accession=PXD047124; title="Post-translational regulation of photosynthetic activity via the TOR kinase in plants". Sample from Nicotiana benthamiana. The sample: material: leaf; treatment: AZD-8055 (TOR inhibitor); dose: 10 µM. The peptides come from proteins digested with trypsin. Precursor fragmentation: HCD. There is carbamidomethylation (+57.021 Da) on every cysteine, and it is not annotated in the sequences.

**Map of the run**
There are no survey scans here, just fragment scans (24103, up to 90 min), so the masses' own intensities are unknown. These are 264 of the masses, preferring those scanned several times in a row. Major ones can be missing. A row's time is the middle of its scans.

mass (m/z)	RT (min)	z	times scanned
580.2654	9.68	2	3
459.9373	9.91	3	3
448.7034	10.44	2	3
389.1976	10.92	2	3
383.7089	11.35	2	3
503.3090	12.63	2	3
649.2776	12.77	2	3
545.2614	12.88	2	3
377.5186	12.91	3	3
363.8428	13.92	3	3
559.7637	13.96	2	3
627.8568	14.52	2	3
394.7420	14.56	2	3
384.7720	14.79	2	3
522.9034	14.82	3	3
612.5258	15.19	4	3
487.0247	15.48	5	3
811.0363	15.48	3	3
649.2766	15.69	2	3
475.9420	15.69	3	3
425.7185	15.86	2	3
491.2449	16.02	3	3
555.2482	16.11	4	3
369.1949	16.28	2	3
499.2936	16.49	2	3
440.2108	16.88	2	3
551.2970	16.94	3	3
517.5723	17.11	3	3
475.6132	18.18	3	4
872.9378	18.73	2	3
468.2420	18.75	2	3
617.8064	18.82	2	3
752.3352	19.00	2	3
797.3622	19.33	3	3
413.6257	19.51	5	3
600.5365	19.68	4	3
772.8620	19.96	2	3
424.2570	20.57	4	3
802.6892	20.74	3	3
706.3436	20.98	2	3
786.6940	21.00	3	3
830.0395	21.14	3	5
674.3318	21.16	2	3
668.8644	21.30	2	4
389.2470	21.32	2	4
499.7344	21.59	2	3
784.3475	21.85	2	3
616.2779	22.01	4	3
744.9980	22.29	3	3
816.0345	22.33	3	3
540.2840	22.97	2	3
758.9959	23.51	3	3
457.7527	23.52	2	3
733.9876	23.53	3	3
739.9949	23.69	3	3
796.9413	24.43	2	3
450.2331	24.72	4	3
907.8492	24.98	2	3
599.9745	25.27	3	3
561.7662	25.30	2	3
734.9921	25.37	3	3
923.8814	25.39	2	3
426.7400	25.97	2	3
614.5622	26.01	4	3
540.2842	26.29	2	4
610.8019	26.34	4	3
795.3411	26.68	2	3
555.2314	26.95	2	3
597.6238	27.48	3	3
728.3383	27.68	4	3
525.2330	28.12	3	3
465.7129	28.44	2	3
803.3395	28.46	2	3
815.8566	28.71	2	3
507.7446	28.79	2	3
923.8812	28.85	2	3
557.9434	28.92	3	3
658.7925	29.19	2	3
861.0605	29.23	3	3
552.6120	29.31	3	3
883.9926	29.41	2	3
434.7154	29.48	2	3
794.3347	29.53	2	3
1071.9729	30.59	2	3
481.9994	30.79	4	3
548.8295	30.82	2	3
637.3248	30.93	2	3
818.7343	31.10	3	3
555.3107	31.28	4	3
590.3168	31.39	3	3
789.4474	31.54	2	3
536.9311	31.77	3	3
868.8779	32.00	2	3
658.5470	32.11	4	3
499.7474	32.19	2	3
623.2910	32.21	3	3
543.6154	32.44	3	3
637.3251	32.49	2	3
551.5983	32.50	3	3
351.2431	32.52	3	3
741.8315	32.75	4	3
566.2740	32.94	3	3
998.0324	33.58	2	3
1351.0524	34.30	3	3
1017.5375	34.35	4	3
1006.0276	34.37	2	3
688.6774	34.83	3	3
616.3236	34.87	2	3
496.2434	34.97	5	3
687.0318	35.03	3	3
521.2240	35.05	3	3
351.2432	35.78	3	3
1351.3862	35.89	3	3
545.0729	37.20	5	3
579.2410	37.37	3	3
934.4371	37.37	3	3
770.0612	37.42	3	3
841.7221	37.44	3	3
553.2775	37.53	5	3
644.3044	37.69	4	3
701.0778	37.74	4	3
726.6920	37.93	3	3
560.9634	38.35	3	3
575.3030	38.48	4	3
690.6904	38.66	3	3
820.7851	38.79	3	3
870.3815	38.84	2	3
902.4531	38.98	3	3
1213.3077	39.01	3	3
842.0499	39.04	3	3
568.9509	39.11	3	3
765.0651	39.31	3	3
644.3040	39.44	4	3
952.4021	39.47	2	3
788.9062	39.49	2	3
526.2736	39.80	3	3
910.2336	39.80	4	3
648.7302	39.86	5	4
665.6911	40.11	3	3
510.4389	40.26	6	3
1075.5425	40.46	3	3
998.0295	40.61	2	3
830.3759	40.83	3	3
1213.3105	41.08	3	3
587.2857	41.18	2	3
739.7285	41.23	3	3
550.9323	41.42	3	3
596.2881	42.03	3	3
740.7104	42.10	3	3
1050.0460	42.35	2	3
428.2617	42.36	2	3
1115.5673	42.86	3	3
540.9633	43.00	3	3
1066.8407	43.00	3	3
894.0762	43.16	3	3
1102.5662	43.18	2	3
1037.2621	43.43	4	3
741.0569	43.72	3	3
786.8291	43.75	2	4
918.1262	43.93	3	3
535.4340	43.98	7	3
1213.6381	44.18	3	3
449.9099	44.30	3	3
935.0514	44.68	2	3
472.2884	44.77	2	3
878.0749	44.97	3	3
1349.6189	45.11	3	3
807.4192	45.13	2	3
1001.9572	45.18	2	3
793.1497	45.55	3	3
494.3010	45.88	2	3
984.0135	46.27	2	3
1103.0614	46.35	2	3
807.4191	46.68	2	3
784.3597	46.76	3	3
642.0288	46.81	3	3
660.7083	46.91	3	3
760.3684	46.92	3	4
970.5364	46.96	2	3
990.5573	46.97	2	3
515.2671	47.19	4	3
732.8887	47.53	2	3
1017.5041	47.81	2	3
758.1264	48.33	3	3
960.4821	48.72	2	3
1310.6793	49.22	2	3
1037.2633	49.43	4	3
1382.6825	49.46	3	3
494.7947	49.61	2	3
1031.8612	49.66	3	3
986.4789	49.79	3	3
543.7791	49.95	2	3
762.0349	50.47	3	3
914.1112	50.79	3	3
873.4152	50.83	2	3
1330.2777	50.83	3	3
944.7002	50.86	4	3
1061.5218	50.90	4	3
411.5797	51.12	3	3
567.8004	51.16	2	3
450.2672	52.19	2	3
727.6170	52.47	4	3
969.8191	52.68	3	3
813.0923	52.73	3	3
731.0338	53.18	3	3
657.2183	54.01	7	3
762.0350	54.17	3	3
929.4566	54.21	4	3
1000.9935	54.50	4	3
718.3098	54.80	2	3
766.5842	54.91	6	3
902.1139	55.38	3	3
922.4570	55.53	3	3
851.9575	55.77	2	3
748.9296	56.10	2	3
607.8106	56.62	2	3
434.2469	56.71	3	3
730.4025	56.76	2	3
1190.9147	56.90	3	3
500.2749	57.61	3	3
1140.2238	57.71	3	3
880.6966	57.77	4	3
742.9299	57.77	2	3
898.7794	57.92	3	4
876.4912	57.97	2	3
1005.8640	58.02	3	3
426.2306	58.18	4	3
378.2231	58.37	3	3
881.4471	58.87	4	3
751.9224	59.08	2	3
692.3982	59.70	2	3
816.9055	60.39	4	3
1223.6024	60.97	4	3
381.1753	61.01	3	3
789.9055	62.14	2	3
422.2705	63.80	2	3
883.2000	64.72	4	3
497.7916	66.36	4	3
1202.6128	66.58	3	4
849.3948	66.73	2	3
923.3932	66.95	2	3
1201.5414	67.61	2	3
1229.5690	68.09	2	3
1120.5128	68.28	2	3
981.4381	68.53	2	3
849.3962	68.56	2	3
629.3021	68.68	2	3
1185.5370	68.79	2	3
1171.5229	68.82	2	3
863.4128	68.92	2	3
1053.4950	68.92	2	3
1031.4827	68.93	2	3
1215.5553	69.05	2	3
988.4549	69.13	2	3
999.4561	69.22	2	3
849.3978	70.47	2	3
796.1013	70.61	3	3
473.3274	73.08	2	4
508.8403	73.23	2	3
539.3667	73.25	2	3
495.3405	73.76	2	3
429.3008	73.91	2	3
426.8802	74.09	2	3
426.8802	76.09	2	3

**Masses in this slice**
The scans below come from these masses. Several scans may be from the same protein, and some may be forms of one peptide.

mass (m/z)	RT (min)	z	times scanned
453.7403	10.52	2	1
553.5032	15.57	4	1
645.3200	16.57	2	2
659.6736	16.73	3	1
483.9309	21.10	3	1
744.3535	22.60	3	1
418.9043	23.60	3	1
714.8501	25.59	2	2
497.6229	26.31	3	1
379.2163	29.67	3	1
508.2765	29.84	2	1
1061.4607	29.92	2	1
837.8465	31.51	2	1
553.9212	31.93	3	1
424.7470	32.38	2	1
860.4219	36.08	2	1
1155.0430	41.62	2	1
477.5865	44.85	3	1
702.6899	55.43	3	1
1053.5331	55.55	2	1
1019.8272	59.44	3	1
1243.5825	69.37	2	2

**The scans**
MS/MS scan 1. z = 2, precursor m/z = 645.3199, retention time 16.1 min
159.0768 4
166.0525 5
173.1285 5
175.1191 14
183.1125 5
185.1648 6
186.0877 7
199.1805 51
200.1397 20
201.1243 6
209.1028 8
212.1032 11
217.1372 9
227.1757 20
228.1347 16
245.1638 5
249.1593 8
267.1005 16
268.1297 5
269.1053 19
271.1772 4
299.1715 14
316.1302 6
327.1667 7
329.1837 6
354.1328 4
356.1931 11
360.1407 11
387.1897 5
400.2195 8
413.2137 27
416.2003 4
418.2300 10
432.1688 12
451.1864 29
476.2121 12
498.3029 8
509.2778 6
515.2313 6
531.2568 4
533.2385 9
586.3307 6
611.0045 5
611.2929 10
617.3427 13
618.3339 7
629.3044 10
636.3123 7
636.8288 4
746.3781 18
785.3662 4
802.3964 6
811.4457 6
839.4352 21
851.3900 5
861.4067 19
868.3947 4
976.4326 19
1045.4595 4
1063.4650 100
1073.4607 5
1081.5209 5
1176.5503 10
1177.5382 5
Labelled peaks:
| m/z | ion |
|---|---|
| 1063.4650 | y9+ |
| 199.1805 | a2+ |
| 227.1757 | b2+ |
| 976.4326 | y8+ |
| 861.4067 | y7+ |
| 746.3781 | y6+ |
| 175.1191 | y1+ |
| 617.3427 | y5+ |
| 356.1931 | int QNI |
| 1176.5503 | y10+ |
| 636.3123 | precursor-H2O++ |
| 1045.4595 | y9-H2O+ |
| 271.1772 | y2-NH3+ |
Proposed peptide: LLSDDESQNIR (firm)
Source protein: Uncharacterized protein LOC104239479 (LOC104239479, A0A1U7XS05, Nicotiana sylvestris)

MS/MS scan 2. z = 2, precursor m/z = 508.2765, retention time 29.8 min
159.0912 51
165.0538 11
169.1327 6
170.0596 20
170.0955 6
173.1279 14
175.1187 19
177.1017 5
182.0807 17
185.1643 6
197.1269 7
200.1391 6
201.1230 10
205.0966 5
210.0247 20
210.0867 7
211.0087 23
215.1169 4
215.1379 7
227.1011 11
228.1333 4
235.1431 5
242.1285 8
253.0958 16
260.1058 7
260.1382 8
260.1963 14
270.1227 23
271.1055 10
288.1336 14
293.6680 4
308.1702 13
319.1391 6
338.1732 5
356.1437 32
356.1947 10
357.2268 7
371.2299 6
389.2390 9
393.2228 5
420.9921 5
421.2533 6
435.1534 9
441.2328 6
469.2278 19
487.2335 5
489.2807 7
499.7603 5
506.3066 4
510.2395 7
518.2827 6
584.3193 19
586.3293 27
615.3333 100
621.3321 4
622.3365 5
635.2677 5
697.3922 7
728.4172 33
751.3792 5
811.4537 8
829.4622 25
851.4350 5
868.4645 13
Labelled peaks:
| m/z | ion |
|---|---|
| 615.3333 | y5+ |
| 159.0912 | immonium W |
| 728.4172 | y6+ |
| 356.1437 | int PEE |
| 829.4622 | y7+ |
| 270.1227 | b2-H2O+ |
| 469.2278 | int IPEE |
| 288.1336 | b2+ |
| 260.1963 | y2+ |
| 308.1702 | y5++ |
| 227.1011 | int PE |
| 356.1947 | y6-NH3++ |
| 389.2390 | y3+ |
| 260.1382 | a2+ |
| 811.4537 | y7-H2O+ |
| 215.1379 | int TI |
| 197.1269 | int TI-H2O |
| 371.2299 | y3-H2O+ |
| 518.2827 | y4+ |
| 441.2328 | int TIPE |
| 499.7603 | precursor-NH3++ |
| 851.4350 | b7-H2O+ |
Proposed peptide: WTIPEELK (firm)
Source protein: Pre-mRNA-processing protein 40A isoform X1 (LOC104217271, A0A1U7VTP2, Nicotiana sylvestris)

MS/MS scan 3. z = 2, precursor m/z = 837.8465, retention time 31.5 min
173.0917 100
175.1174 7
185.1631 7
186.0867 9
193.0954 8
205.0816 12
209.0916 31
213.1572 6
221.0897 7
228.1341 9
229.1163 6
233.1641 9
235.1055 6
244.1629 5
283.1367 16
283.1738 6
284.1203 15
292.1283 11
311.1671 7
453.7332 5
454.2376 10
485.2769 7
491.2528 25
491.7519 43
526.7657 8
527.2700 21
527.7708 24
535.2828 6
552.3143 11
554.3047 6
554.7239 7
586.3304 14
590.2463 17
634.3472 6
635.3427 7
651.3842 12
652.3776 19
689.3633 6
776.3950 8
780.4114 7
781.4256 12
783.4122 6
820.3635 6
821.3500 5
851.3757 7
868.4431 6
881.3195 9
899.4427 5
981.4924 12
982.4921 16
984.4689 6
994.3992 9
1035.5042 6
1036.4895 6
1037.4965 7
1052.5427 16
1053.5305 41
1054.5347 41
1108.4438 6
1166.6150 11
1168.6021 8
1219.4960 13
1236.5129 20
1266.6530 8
Labelled peaks:
| m/z | ion |
|---|---|
| 1236.5129 | b11+ |
| 1219.4960 | b11-NH3+ |
| 205.0816 | y2+ |
| 881.3195 | b7+ |
| 233.1641 | a2+ |
| 994.3992 | b8+ |
| 1108.4438 | b9+ |
Proposed peptide: FIGCCNELNAGYAAD (good)
Source protein: pyruvate decarboxylase (LOC107766552, A0A1S3XMD9, Nicotiana tabacum)

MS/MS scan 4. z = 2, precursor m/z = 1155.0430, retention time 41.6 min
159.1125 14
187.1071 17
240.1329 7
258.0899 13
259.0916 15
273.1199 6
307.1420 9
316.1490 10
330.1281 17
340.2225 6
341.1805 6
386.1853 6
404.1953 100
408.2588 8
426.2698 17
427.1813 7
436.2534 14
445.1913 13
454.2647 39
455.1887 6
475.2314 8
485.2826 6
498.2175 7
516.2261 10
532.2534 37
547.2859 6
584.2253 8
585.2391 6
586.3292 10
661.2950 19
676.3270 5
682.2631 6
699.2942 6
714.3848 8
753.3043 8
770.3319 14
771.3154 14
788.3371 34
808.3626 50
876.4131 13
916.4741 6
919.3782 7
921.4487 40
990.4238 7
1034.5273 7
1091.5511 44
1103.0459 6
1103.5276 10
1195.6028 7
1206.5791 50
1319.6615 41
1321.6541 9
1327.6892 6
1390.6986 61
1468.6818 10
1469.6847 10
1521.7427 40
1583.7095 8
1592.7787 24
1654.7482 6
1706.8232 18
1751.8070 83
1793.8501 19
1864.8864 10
Labelled peaks:
| m/z | ion |
|---|---|
| 404.1953 | y3+ |
| 1390.6986 | y13+ |
| 808.3626 | y7+ |
| 1206.5791 | y11+ |
| 1091.5511 | y10+ |
| 1319.6615 | y12+ |
| 921.4487 | y8+ |
| 1521.7427 | y14+ |
| 532.2534 | y5+ |
| 788.3371 | b8+ |
| 1592.7787 | y15+ |
| 1793.8501 | y17+ |
| 661.2950 | y6+ |
| 1706.8232 | y16+ |
| 330.1281 | int EEA |
| 187.1071 | b2+ |
| 259.0916 | int EE |
| 771.3154 | b8-NH3+ |
| 770.3319 | b8-H2O+ |
| 159.1125 | a2+ |
| 258.0899 | int PC |
| 445.1913 | b4+ |
| 516.2261 | b5+ |
| 316.1490 | b3+ |
| 1864.8864 | y18+ |
| 307.1420 | y2+ |
| 475.2314 | y4+ |
| 990.4238 | b10+ |
| 427.1813 | b4-H2O+ |
| 1034.5273 | y9+ |
| 498.2175 | b5-H2O+ |
| 919.3782 | b9+ |
| 386.1853 | y3-H2O+ |
| 699.2942 | b7-H2O+ |
| 273.1199 | int ASN |
Proposed peptide: SVEEASNAMALDGIIFEGAPCK (firm)
Source protein: Splicing factor U2af large subunit (LOC104225338, A0A1U7WL67, Nicotiana sylvestris)

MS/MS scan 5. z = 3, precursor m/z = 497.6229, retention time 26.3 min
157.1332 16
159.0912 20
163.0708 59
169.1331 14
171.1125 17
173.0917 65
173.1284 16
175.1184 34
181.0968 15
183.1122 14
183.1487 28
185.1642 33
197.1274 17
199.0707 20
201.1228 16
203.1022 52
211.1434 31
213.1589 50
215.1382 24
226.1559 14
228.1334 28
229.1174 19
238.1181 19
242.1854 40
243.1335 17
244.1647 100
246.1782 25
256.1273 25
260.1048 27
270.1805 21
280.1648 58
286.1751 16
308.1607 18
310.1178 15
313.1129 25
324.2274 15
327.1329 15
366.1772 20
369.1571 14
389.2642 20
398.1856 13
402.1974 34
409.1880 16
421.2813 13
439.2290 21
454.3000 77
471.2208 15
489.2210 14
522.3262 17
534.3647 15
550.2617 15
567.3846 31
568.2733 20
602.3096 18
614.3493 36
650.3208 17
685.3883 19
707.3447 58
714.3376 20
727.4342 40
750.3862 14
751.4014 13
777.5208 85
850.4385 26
Labelled peaks:
| m/z | ion |
|---|---|
| 244.1647 | y2+ |
| 777.5208 | y7+ |
| 454.3000 | y4+ |
| 402.1974 | b4+ |
| 567.3846 | y5+ |
| 568.2733 | b6-H2O+ |
| 714.3376 | b7+ |
| 389.2642 | y7++ |
| 324.2274 | int PLL |
| 534.3647 | int PLLPL |
| 226.1559 | y2-H2O+ |
| 421.2813 | int PLLP |
Proposed peptide: N[Deamidated]GKTPSQPLLPLPK (fair)
Source protein: Lysosomal beta glucosidase-like (LOC104234444, A0A1U7X9H3, Nicotiana sylvestris), if the peptide is right

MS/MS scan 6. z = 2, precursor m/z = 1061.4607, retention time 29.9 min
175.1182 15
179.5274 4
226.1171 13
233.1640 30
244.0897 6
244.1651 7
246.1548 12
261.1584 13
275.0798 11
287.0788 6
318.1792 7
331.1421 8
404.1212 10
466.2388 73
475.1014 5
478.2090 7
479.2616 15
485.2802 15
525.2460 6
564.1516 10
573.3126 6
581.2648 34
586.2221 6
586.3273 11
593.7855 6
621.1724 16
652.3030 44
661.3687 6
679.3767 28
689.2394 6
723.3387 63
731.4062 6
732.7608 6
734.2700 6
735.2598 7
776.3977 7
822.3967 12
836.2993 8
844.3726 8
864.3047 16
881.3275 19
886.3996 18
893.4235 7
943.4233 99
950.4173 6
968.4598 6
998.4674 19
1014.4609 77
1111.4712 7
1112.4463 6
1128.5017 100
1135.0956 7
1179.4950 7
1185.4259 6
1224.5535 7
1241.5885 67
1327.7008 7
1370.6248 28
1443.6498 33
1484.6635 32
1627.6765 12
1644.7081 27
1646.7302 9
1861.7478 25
Labelled peaks:
| m/z | ion |
|---|---|
| 1128.5017 | y11+ |
| 943.4233 | y9+ |
| 1014.4609 | y10+ |
| 466.2388 | y4+ |
| 1241.5885 | y12+ |
| 723.3387 | y7+ |
| 652.3030 | y6+ |
| 581.2648 | y5+ |
| 1484.6635 | y14+ |
| 233.1640 | a2+ |
| 1370.6248 | y13+ |
| 1644.7081 | y15+ |
| 1861.7478 | y17+ |
| 881.3275 | b7+ |
| 886.3996 | y8+ |
| 864.3047 | b7-NH3+ |
| 175.1182 | y1+ |
| 261.1584 | b2+ |
| 246.1548 | y2+ |
| 1627.6765 | y15-NH3+ |
| 275.0798 | int CN |
| 564.1516 | int CCNE |
| 404.1212 | int CNE |
| 331.1421 | int IGC |
| 1224.5535 | y12-NH3+ |
| 318.1792 | b3+ |
| 735.2598 | b6-NH3+ |
| 478.2090 | b4+ |
| 1111.4712 | y11-NH3+ |
| 1179.4950 | b10+ |
| 734.2700 | b6-H2O+ |
| 244.0897 | int NE |
Proposed peptide: FIGCCNELNAGYAADGYAR (firm)
Source protein: pyruvate decarboxylase (LOC107766552, A0A1S3XMD9, Nicotiana tabacum)

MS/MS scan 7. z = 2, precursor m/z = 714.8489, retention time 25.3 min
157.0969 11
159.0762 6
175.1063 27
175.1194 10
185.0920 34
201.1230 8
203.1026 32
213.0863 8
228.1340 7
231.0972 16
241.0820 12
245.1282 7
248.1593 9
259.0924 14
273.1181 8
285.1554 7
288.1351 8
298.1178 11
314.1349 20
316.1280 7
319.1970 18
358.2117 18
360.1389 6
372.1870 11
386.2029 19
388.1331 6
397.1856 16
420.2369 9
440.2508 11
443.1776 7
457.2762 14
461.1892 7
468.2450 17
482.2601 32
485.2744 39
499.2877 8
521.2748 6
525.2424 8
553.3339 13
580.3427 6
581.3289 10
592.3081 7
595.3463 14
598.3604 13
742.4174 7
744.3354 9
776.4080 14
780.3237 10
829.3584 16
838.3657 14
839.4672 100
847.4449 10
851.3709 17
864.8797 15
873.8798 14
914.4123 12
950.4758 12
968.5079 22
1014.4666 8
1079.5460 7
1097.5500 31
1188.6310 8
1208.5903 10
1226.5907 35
Labelled peaks:
| m/z | ion |
|---|---|
| 839.4672 | y7+ |
| 1226.5907 | y10+ |
| 185.0920 | b2-H2O+ |
| 482.2601 | y4+ |
| 203.1026 | b2+ |
| 1097.5500 | y9+ |
| 175.1063 | a2+ |
| 968.5079 | y8+ |
| 314.1349 | b3-H2O+ |
| 319.1970 | y3+ |
| 358.2117 | int PFL |
| 231.0972 | int TE |
| 595.3463 | y5+ |
| 259.0924 | int EE |
| 241.0820 | int EE-H2O |
| 1208.5903 | y10-H2O+ |
| 248.1593 | y2+ |
| 420.2369 | y7++ |
| 213.0863 | int TE-H2O |
| 742.4174 | y6+ |
| 592.3081 | int PFLYA |
| 443.1776 | b4-H2O+ |
| 461.1892 | b4+ |
| 245.1282 | int PF |
| 1079.5460 | y9-H2O+ |
| 521.2748 | int PFLY |
| 360.1389 | int TEE |
| 388.1331 | int EEE |
Proposed peptide: TTEEEPFLYATK (firm)
Source protein: Pre-mRNA-processing protein 40A isoform X1 (LOC104217271, A0A1U7VTP2, Nicotiana sylvestris)

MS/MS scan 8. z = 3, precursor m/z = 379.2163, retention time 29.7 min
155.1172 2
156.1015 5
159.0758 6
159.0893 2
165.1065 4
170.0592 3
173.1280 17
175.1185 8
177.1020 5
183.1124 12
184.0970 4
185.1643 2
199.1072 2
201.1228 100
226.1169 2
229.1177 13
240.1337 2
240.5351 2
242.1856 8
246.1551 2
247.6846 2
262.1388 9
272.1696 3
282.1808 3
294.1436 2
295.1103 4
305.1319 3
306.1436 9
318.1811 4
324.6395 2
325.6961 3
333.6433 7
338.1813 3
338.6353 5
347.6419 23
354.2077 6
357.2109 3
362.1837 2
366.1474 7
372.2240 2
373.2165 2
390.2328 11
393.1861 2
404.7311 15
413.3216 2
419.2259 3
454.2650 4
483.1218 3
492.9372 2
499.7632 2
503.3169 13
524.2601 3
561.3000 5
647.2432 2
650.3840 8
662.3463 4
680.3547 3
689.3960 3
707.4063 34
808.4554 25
Labelled peaks:
| m/z | ion |
|---|---|
| 201.1228 | a2+ |
| 707.4063 | y6+ |
| 808.4554 | y7+ |
| 404.7311 | y7++ |
| 229.1177 | b2+ |
| 503.3169 | y4+ |
| 390.2328 | y3+ |
| 262.1388 | y2+ |
| 306.1436 | int TGF |
| 650.3840 | y5+ |
| 242.1856 | int LK |
| 354.2077 | y6++ |
| 159.0758 | int TG |
| 454.2650 | y8++ |
| 318.1811 | int GFL |
| 357.2109 | int LKD |
| 325.6961 | y5++ |
| 689.3960 | y6-H2O+ |
| 419.2259 | int TGFL |
| 372.2240 | y3-H2O+ |
Proposed peptide: DLVTGFLKDK (firm)
Source protein: Lysosomal beta glucosidase-like (LOC104234444, A0A1U7X9H3, Nicotiana sylvestris)

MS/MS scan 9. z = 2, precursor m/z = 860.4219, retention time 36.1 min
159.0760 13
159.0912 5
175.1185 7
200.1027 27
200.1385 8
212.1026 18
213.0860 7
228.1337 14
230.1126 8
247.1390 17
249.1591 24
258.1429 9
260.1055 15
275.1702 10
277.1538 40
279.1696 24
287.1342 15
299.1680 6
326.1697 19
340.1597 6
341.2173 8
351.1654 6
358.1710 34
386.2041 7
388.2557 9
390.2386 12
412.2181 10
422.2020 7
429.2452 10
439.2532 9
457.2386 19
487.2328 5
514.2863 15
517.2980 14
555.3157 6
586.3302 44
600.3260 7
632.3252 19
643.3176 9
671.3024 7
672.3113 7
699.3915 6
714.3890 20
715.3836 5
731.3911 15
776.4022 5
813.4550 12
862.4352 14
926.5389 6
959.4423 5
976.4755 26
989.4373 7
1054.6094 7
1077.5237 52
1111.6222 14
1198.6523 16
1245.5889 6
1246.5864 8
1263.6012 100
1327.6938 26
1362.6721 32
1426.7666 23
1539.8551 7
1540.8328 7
Labelled peaks:
| m/z | ion |
|---|---|
| 1263.6012 | y10+ |
| 1077.5237 | y9+ |
| 358.1710 | b4+ |
| 1362.6721 | y11+ |
| 200.1027 | int AQ |
| 976.4755 | y8+ |
| 457.2386 | b5+ |
| 632.3252 | y5+ |
| 212.1026 | b3-H2O+ |
| 731.3911 | y6+ |
| 287.1342 | int SAQ |
| 228.1337 | int QV |
| 517.2980 | y4+ |
| 862.4352 | y7+ |
| 159.0760 | b2+ |
| 429.2452 | a5+ |
| 275.1702 | y2+ |
| 388.2557 | y3+ |
| 643.3176 | b6+ |
| 258.1429 | y2-NH3+ |
| 200.1385 | int QV-CO |
| 1246.5864 | y10-NH3+ |
| 230.1126 | b3+ |
| 989.4373 | b9+ |
| 386.2041 | int SAQV |
| 340.1597 | b4-H2O+ |
| 299.1680 | int AQV |
| 1245.5889 | y10-H2O+ |
| 159.0912 | immonium W |
| 959.4423 | y8-NH3+ |
Proposed peptide: ASAQVWTNMVDEIQK (firm)
Source protein: Lysosomal beta glucosidase-like (LOC104234444, A0A1U7X9H3, Nicotiana sylvestris)

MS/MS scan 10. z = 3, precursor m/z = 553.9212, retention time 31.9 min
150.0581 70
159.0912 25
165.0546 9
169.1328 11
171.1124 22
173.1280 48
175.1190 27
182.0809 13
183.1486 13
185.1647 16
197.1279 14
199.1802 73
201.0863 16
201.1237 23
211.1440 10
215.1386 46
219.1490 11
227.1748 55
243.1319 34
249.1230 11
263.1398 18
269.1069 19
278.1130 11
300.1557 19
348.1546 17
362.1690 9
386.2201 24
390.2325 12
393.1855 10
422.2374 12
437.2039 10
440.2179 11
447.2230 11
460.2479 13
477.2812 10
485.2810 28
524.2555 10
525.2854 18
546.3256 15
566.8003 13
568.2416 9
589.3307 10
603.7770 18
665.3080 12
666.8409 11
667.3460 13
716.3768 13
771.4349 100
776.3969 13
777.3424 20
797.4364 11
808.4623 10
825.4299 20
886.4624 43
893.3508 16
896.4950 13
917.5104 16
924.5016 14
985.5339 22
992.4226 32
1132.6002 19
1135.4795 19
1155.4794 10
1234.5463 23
Labelled peaks:
| m/z | ion |
|---|---|
| 150.0581 | y1+ |
| 215.1386 | a2+ |
| 243.1319 | b2+ |
| 1234.5463 | b10+ |
| 1135.4795 | b9+ |
| 263.1398 | y2+ |
| 568.2416 | b9++ |
Proposed peptide: LEYNYNSHNVYIM (fair)
Source protein: Green fluorescent protein (gfp, W6KDG8, Nicotiana benthamiana), if the peptide is right

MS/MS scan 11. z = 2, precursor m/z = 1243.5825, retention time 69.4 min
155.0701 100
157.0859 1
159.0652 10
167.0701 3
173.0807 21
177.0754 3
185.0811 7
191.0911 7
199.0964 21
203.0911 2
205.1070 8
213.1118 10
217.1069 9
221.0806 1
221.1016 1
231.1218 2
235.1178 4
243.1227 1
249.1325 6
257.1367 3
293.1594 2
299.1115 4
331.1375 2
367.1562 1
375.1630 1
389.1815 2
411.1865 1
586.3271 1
Labelled peaks: -
Proposed peptide: no confident match

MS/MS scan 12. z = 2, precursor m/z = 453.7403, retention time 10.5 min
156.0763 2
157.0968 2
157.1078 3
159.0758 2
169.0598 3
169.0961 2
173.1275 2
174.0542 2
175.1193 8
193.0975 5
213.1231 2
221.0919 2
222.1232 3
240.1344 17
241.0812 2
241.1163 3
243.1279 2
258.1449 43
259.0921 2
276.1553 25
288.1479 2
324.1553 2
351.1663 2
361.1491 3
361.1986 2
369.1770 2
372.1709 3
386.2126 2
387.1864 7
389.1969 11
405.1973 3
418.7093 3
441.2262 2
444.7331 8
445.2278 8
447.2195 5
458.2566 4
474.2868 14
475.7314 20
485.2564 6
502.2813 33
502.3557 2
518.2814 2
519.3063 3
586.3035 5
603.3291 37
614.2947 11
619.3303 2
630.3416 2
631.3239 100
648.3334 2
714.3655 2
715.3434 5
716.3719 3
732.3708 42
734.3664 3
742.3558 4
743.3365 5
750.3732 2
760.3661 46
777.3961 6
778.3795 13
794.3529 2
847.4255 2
Labelled peaks:
| m/z | ion |
|---|---|
| 631.3239 | b5+ |
| 760.3661 | b6+ |
| 258.1449 | y2-H2O+ |
| 732.3708 | a6+ |
| 603.3291 | a5+ |
| 502.2813 | b4+ |
| 276.1553 | y2+ |
| 474.2868 | a4+ |
| 389.1969 | b3+ |
| 614.2947 | b5-NH3+ |
| 444.7331 | precursor-H2O++ |
| 445.2278 | precursor-NH3++ |
| 387.1864 | y3-H2O+ |
| 485.2564 | b4-NH3+ |
| 743.3365 | b6-NH3+ |
| 742.3558 | b6-H2O+ |
| 405.1973 | y3+ |
| 372.1709 | b3-NH3+ |
| 241.0812 | int EE-H2O |
| 750.3732 | y6+ |
| 619.3303 | y5+ |
| 243.1279 | b4-NH3++ |
| 288.1479 | b2+ |
| 518.2814 | y4+ |
| 361.1986 | a3+ |
| 259.0921 | int EE |
Proposed peptide: RMTLEEK (firm)
Source protein: Lysosomal beta glucosidase-like (LOC104234444, A0A1U7X9H3, Nicotiana sylvestris)

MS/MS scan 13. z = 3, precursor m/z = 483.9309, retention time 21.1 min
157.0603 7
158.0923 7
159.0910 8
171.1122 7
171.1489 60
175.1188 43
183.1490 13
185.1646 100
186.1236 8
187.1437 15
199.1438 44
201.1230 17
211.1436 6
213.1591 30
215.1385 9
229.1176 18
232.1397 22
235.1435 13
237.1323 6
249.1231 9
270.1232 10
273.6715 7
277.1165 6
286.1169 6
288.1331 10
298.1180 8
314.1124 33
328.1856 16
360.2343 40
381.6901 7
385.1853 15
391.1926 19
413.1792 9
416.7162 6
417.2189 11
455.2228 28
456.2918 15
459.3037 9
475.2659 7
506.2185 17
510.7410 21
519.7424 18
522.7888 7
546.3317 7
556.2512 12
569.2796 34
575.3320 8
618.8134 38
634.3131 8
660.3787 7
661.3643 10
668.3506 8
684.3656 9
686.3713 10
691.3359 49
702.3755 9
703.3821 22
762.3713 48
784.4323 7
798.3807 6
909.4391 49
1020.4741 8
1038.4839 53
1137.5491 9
Labelled peaks:
| m/z | ion |
|---|---|
| 185.1646 | a2+ |
| 171.1489 | int VV-CO |
| 1038.4839 | y9+ |
| 909.4391 | y8+ |
| 691.3359 | y6+ |
| 762.3713 | y7+ |
| 199.1438 | int VV |
| 175.1188 | y1+ |
| 618.8134 | y11++ |
| 569.2796 | y10++ |
| 213.1591 | b2+ |
| 455.2228 | y8++ |
| 510.7410 | y9-H2O++ |
| 391.1926 | y3+ |
| 519.7424 | y9++ |
| 229.1176 | int VE |
| 201.1230 | int VE-CO |
| 506.2185 | y4+ |
| 328.1856 | int VVE |
| 1137.5491 | y10+ |
| 249.1231 | int EF-CO |
| 668.3506 | y12++ |
| 1020.4741 | y9-H2O+ |
| 634.3131 | y5+ |
| 186.1236 | int GK |
| 381.6901 | y7++ |
| 158.0923 | y1-NH3+ |
| 277.1165 | int EF |
Proposed peptide: LVVVEFAGKDSER as its M+1 isotope (firm)
Source protein: Thioredoxin-like protein CDSP32, chloroplastic (LOC104220822, A0A1U7VUN9, Nicotiana sylvestris)

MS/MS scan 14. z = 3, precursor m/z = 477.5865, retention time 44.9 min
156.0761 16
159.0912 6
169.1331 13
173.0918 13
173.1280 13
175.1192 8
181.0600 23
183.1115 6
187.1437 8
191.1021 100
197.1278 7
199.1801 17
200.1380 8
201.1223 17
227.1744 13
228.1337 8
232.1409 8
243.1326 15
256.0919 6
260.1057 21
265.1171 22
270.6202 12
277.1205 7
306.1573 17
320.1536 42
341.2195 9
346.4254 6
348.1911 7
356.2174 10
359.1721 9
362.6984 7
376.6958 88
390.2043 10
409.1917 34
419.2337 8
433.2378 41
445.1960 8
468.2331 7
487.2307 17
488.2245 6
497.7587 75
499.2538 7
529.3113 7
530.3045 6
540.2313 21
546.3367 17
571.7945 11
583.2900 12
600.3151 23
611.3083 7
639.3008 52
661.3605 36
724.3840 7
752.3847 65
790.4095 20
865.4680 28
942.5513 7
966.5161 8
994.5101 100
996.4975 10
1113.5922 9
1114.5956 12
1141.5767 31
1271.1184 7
Labelled peaks:
| m/z | ion |
|---|---|
| 994.5101 | b8+ |
| 191.1021 | y2+ |
| 376.6958 | b6++ |
| 497.7587 | b8++ |
| 752.3847 | b6+ |
| 639.3008 | b5+ |
| 320.1536 | b5++ |
| 433.2378 | b7++ |
| 409.1917 | b3+ |
| 1141.5767 | b9+ |
| 865.4680 | b7+ |
| 540.2313 | b4+ |
| 201.1223 | int VT |
| 199.1801 | int LL-CO |
| 243.1326 | int LE |
| 173.1280 | int VT-CO |
| 227.1744 | int LL |
| 173.0918 | y2-H2O+ |
| 270.6202 | b4++ |
| 356.2174 | int LLE |
| 966.5161 | a8+ |
| 611.3083 | a5+ |
| 348.1911 | int FVT |
| 183.1115 | int VT-H2O |
Proposed peptide: RDHMVLLEFVTA (firm)
Source protein: Green fluorescent protein (gfp, W6KDG8, Nicotiana benthamiana)

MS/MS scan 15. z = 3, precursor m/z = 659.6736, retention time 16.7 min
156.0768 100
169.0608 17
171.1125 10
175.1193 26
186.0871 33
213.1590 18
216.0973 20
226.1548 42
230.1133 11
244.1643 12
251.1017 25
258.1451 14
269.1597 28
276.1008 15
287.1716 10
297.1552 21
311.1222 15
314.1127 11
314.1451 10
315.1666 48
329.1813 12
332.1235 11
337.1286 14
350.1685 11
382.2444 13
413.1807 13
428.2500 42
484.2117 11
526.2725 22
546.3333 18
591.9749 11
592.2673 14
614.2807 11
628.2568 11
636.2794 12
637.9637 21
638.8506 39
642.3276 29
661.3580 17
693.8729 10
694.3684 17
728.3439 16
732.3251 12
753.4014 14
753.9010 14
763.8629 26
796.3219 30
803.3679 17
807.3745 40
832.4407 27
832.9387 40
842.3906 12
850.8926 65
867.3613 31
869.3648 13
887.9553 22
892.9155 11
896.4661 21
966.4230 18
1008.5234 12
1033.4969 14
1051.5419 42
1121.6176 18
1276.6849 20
Labelled peaks:
| m/z | ion |
|---|---|
| 156.0768 | y1+ |
| 1051.5419 | y9+ |
| 832.9387 | y15++ isotope |
| 638.8506 | y11++ |
| 186.0871 | b2+ |
| 269.1597 | y2+ |
| 832.4407 | y15++ |
| 887.9553 | y16-NH3++ |
| 526.2725 | y9++ |
| 896.4661 | y16++ |
| 1276.6849 | y11+ |
| 694.3684 | y12-NH3++ |
| 169.0608 | b2-NH3+ |
| 753.9010 | y13++ isotope |
| 753.4014 | y13++ |
| 382.2444 | y3+ |
| 693.8729 | y12-H2O++ |
| 314.1451 | b3+ |
Proposed peptide: ANQGTTQPKPEQESVLLH (good)
Source protein: Splicing factor U2af large subunit (LOC104225338, A0A1U7WL67, Nicotiana sylvestris)

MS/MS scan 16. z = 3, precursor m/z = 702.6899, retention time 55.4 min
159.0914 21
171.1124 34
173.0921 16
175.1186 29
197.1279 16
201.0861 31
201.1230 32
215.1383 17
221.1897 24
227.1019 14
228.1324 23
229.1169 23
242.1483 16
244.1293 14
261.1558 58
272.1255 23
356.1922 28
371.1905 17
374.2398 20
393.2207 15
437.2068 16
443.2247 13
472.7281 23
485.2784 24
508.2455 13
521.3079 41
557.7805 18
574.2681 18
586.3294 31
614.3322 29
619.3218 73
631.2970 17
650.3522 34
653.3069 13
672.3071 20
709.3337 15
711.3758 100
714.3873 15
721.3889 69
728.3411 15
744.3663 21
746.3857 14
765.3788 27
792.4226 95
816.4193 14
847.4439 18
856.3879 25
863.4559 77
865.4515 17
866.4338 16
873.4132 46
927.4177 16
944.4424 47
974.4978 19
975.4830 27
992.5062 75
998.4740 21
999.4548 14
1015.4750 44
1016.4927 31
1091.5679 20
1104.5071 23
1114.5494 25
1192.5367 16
Labelled peaks:
| m/z | ion |
|---|---|
| 792.4226 | y7+ |
| 863.4559 | y8+ |
| 992.5062 | y9+ |
| 721.3889 | y6+ |
| 261.1558 | y2+ |
| 944.4424 | b9+ |
| 873.4132 | b8+ |
| 1015.4750 | b10+ |
| 521.3079 | y4+ |
| 171.1124 | int GL |
| 650.3522 | y5+ |
| 201.1230 | b2+ |
| 201.0861 | int EA |
| 975.4830 | y9-NH3+ |
| 1114.5494 | b11+ |
| 856.3879 | b8-NH3+ |
| 228.1324 | int LN |
| 272.1255 | int EAA |
| 229.1169 | int VE |
| 998.4740 | b10-NH3+ |
| 744.3663 | b7+ |
| 1091.5679 | y10+ |
| 374.2398 | y3+ |
| 974.4978 | y9-H2O+ |
| 574.2681 | b5+ |
| 371.1905 | int GLEA |
| 631.2970 | b6+ |
| 242.1483 | int AAV |
| 173.0921 | int EA-CO |
| 927.4177 | b9-NH3+ |
| 244.1293 | y2-NH3+ |
| 443.2247 | b4+ |
Proposed peptide: LSNQMGLEAAVEAAAEFLNK (firm)
Source protein: pyruvate decarboxylase (LOC107766552, A0A1S3XMD9, Nicotiana tabacum)

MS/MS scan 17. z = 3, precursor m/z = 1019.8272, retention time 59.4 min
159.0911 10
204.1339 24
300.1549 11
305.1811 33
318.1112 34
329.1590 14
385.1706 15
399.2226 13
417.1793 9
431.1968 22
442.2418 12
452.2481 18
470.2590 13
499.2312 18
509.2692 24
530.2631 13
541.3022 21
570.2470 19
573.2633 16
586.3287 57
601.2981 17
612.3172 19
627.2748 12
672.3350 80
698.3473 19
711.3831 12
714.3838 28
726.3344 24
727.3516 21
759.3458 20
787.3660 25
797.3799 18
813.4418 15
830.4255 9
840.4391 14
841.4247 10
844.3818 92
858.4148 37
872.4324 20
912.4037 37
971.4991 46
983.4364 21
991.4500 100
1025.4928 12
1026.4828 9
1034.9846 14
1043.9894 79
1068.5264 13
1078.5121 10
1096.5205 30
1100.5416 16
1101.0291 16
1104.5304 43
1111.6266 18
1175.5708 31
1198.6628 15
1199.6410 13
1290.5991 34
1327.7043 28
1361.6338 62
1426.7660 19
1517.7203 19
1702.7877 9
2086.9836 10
Labelled peaks:
| m/z | ion |
|---|---|
| 991.4500 | y9+ |
| 844.3818 | y8+ |
| 672.3350 | b7+ |
| 1043.9894 | y21++ |
| 1361.6338 | y13+ |
| 971.4991 | b9+ |
| 1104.5304 | y10+ |
| 858.4148 | b8+ |
| 318.1112 | b3+ |
| 1290.5991 | y12+ |
| 305.1811 | y3+ |
| 1175.5708 | y11+ |
| 787.3660 | y7+ |
| 509.2692 | y5+ |
| 204.1339 | y2+ |
| 431.1968 | b4+ |
| 1517.7203 | y15+ |
| 570.2470 | int PGTEGQ |
| 452.2481 | y4+ |
| 601.2981 | b6+ |
| 1100.5416 | y22++ |
| 385.1706 | int PGTE |
| 1034.9846 | y21-H2O++ |
| 329.1590 | int AAW |
| 399.2226 | int DALV |
| 530.2631 | b5+ |
| 442.2418 | int AAWL |
| 300.1549 | int DAL |
| 159.0911 | immonium W |
| 2086.9836 | y21+ |
| 830.4255 | a8+ |
| 1702.7877 | y17+ |
Proposed peptide: MDALVAAWLPGTEGQGVADALFGDYGFTGK (firm)
Source protein: Lysosomal beta glucosidase-like (LOC104234444, A0A1U7X9H3, Nicotiana sylvestris)

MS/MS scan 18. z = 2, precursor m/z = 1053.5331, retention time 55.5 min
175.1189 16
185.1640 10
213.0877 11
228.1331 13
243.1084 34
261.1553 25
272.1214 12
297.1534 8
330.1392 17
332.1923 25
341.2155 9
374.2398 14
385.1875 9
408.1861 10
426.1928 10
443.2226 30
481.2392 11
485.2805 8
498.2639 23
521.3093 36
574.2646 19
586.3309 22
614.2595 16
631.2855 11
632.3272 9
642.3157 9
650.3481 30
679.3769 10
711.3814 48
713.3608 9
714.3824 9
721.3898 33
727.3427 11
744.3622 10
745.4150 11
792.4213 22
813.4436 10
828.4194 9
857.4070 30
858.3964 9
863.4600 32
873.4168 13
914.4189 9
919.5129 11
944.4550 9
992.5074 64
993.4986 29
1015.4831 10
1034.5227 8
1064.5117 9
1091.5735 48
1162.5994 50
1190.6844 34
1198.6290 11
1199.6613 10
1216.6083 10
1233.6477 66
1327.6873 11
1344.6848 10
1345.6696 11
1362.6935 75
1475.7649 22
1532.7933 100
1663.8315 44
The same neutral mass as scan 16, at another charge and at about the same time. Shared peaks include scan 16's y3+, y4+, y5+, y6+, y7+, y8+, y9+ and y10+.
Labelled peaks:
| m/z | ion |
|---|---|
| 1532.7933 | y15+ |
| 1362.6935 | y13+ |
| 1233.6477 | y12+ |
| 992.5074 | y9+ |
| 1162.5994 | y11+ |
| 1091.5735 | y10+ |
| 1663.8315 | y16+ |
| 521.3093 | y4+ |
| 243.1084 | int NQ |
| 721.3898 | y6+ |
| 863.4600 | y8+ |
| 443.2226 | b4+ |
| 650.3481 | y5+ |
| 261.1553 | y2+ |
| 1475.7649 | y14+ |
| 792.4213 | y7+ |
| 574.2646 | b5+ |
| 330.1392 | int SNQ |
| 614.2595 | b6-NH3+ |
| 374.2398 | y3+ |
| 873.4168 | b8+ |
| 228.1331 | int LN |
| 272.1214 | int EAA |
| 631.2855 | b6+ |
| 1345.6696 | y13-NH3+ |
| 727.3427 | b7-NH3+ |
| 1344.6848 | y13-H2O+ |
| 426.1928 | b4-NH3+ |
| 1015.4831 | b10+ |
| 744.3622 | b7+ |
| 1216.6083 | y12-NH3+ |
| 944.4550 | b9+ |
| 297.1534 | b3-H2O+ |
Proposed peptide: LSNQMGLEAAVEAAAEFLNK (firm)
Source protein: pyruvate decarboxylase (LOC107766552, A0A1S3XMD9, Nicotiana tabacum)

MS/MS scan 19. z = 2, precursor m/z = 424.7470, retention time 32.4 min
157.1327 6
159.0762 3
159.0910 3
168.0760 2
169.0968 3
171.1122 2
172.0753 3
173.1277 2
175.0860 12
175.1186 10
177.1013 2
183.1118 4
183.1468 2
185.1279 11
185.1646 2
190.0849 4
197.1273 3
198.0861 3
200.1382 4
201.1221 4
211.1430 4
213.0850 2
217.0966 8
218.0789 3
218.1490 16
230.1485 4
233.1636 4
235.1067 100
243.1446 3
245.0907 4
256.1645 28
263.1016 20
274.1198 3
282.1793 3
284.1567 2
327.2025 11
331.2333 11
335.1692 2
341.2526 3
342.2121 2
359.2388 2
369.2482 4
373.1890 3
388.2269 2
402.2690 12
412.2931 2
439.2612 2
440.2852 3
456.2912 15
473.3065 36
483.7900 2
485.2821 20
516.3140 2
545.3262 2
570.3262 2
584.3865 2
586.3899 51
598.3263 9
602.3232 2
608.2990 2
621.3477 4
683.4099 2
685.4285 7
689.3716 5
Labelled peaks:
| m/z | ion |
|---|---|
| 235.1067 | a2+ |
| 586.3899 | y6+ |
| 473.3065 | y5+ |
| 256.1645 | int LAA |
| 263.1016 | b2+ |
| 218.1490 | y2+ |
| 402.2690 | y4+ |
| 327.2025 | int AALA |
| 331.2333 | y3+ |
| 185.1279 | int LA |
| 157.1327 | int LA-CO |
| 200.1382 | y2-H2O+ |
| 369.2482 | int LAAL |
| 201.1221 | y2-NH3+ |
| 245.0907 | b2-H2O+ |
Proposed peptide: DFLAALAK (firm)
Source protein: pyruvate decarboxylase (LOC107766552, A0A1S3XMD9, Nicotiana tabacum)

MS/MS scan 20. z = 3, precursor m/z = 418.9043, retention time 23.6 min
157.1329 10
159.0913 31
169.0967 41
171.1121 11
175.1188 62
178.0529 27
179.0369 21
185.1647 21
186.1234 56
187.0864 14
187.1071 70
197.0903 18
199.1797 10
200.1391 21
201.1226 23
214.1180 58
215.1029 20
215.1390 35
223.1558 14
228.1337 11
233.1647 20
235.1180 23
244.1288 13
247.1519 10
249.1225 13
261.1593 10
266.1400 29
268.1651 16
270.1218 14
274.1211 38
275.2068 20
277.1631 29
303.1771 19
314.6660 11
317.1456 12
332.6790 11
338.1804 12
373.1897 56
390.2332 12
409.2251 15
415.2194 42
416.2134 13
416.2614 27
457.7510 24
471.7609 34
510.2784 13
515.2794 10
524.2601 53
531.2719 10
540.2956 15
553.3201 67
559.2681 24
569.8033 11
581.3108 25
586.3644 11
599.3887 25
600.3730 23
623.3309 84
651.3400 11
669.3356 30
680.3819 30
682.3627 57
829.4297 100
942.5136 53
Labelled peaks:
| m/z | ion |
|---|---|
| 829.4297 | y6+ |
| 553.3201 | y4+ |
| 175.1188 | y1+ |
| 214.1180 | b2+ |
| 682.3627 | y5+ |
| 186.1234 | a2+ |
| 942.5136 | y7+ |
| 415.2194 | y6++ |
| 471.7609 | y7++ |
| 277.1631 | y4++ |
| 416.2614 | y3+ |
| 303.1771 | y2+ |
| 197.0903 | b2-NH3+ |
| 332.6790 | y5-H2O++ |
| 569.8033 | y9-NH3++ |
Proposed peptide: VNVLFEHIQR (firm)
Source protein: pyruvate decarboxylase (LOC107766552, A0A1S3XMD9, Nicotiana tabacum)

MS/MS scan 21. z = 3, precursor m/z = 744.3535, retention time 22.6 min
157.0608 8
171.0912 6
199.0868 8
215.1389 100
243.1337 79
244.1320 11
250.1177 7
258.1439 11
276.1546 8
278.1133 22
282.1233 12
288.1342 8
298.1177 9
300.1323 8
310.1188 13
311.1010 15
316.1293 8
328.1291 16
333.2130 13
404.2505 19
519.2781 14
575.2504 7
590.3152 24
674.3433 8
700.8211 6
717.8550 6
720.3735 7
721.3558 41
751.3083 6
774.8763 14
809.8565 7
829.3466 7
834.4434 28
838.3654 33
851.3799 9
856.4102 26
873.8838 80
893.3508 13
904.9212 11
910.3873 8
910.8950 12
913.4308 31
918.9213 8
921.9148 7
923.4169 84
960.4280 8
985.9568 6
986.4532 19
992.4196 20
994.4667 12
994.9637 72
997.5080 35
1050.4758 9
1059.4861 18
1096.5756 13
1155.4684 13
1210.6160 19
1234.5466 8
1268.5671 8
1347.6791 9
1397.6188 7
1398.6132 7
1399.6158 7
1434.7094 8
Labelled peaks:
| m/z | ion |
|---|---|
| 215.1389 | a2+ |
| 243.1337 | b2+ |
| 994.9637 | y16++ |
| 721.3558 | y6+ |
| 997.5080 | y8+ |
| 913.4308 | y15++ |
| 834.4434 | y7+ |
| 856.4102 | y14++ |
| 590.3152 | y5+ |
| 278.1133 | int YN |
| 1210.6160 | y10+ |
| 404.2505 | y3+ |
| 986.4532 | y16-NH3++ |
| 1059.4861 | y17++ |
| 774.8763 | y13++ |
| 519.2781 | y4+ |
| 1096.5756 | y9+ |
| 904.9212 | y15-NH3++ |
| 244.1320 | int DK |
| 258.1439 | y2-H2O+ |
| 1050.4758 | y17-H2O++ |
| 1347.6791 | y11+ |
| 674.3433 | y11++ |
| 276.1546 | y2+ |
| 1234.5466 | b10+ |
| 1434.7094 | y12+ |
| 250.1177 | int YN-CO |
| 1399.6158 | b11+ 2nd isotope |
| 1398.6132 | b11+ isotope |
| 1397.6188 | b11+ |
| 985.9568 | y16-H2O++ |
| 717.8550 | y12++ |
Proposed peptide: LEYNYNSHNVYIMADKQ[Deamidated]K (good)
Source protein: Green fluorescent protein (gfp, W6KDG8, Nicotiana benthamiana)

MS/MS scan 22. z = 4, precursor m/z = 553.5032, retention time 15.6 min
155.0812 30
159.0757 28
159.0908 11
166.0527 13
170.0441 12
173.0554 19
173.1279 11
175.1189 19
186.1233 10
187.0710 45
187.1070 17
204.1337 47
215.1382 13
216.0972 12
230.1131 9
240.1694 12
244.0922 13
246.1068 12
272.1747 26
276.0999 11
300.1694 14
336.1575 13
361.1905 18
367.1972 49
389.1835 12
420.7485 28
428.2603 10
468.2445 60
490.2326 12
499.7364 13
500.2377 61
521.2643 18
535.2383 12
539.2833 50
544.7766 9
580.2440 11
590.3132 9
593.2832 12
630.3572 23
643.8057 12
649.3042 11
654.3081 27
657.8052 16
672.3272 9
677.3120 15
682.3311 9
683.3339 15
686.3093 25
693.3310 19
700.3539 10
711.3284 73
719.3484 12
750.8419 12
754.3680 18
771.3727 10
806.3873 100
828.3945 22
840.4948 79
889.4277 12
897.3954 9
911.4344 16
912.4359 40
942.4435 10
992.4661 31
Labelled peaks:
| m/z | ion |
|---|---|
| 711.3284 | y7+ |
| 468.2445 | y4+ |
| 539.2833 | y5+ |
| 367.1972 | y3+ |
| 204.1337 | y2+ |
| 654.3081 | y6+ |
| 686.3093 | b14++ |
| 173.0554 | b2+ |
| 521.2643 | b10++ |
| 187.1070 | y2-NH3+ |
| 657.8052 | b13++ |
| 677.3120 | b14-H2O++ |
| 244.0922 | int GEG |
| 336.1575 | int ATY |
| 593.2832 | b12++ |
| 750.8419 | b15++ |
| 580.2440 | b6+ |
| 942.4435 | b9+ |
| 186.1233 | y2-H2O+ |
| 897.3954 | y9+ |
Proposed peptide: GDVNGHKFSVSGEGEGDATYGK (firm)
Source protein: Green fluorescent protein (gfp, W6KDG8, Nicotiana benthamiana)

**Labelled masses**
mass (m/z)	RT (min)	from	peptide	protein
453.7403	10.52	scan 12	RMTLEEK	Lysosomal beta glucosidase-like (A0A1U7X9H3)
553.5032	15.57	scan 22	GDVNGHKFSVSGEGEGDATYGK	gfp
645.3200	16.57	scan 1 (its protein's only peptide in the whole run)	LLSDDESQNIR	Uncharacterized protein LOC104239479 (A0A1U7XS05) (rests on one peptide)
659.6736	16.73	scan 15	ANQGTTQPKPEQESVLLH	Splicing factor U2af large subunit (A0A1U7WL67)
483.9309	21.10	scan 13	LVVVEFAGKDSER as its M+1 isotope	Thioredoxin-like protein CDSP32, chloroplastic (A0A1U7VUN9)
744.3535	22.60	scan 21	LEYNYNSHNVYIMADKQ[Deamidated]K	gfp
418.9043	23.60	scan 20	VNVLFEHIQR	pyruvate decarboxylase (A0A1S3XMD9)
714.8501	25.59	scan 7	TTEEEPFLYATK	Pre-mRNA-processing protein 40A isoform X1 (A0A1U7VTP2)
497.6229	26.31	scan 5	N[Deamidated]GKTPSQPLLPLPK (uncertain)	Lysosomal beta glucosidase-like (A0A1U7X9H3), if the peptide is right
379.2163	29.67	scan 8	DLVTGFLKDK	Lysosomal beta glucosidase-like (A0A1U7X9H3)
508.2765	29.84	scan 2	WTIPEELK	Pre-mRNA-processing protein 40A isoform X1 (A0A1U7VTP2)
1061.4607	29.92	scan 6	FIGCCNELNAGYAADGYAR	pyruvate decarboxylase (A0A1S3XMD9)
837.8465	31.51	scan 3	FIGCCNELNAGYAAD	pyruvate decarboxylase (A0A1S3XMD9)
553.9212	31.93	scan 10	LEYNYNSHNVYIM (uncertain)	gfp, if the peptide is right
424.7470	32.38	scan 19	DFLAALAK	pyruvate decarboxylase (A0A1S3XMD9)
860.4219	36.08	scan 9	ASAQVWTNMVDEIQK	Lysosomal beta glucosidase-like (A0A1U7X9H3)
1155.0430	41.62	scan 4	SVEEASNAMALDGIIFEGAPCK	Splicing factor U2af large subunit (A0A1U7WL67)
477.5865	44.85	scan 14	RDHMVLLEFVTA	gfp
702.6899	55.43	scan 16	LSNQMGLEAAVEAAAEFLNK	pyruvate decarboxylase (A0A1S3XMD9)
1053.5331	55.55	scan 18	LSNQMGLEAAVEAAAEFLNK	pyruvate decarboxylase (A0A1S3XMD9)
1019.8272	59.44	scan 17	MDALVAAWLPGTEGQGVADALFGDYGFTGK	Lysosomal beta glucosidase-like (A0A1U7X9H3)
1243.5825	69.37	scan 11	not assigned	-

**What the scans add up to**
- Scans 2 and 7: 2 peptides of Pre-mRNA-processing protein 40A isoform X1 (LOC104217271, A0A1U7VTP2, Nicotiana sylvestris). These scans cover residues 281-288 and 446-457 of its 1052 residues.
- Scans 3, 6, 16, 18, 19 and 20: 5 peptides of pyruvate decarboxylase (LOC107766552, A0A1S3XMD9, Nicotiana tabacum). These scans cover residues 82-100, 229-248, 367-374 and 407-416 of its 603 residues.
- Scans 4 and 15: 2 peptides of Splicing factor U2af large subunit (LOC104225338, A0A1U7WL67, Nicotiana sylvestris). These scans cover residues 292-313 and 432-449 of its 570 residues.
- Scans 8, 9, 12 and 17: 4 peptides of Lysosomal beta glucosidase-like (LOC104234444, A0A1U7X9H3, Nicotiana sylvestris). These scans cover residues 45-51, 88-102, 289-298 and 560-589 of its 628 residues. Scan 5 may belong here too.
- Scans 14, 21 and 22: 3 peptides of Green fluorescent protein (gfp, W6KDG8, Nicotiana benthamiana). These scans cover residues 20-41, 141-158 and 215-226 of its 238 residues. Scan 10 may belong here too.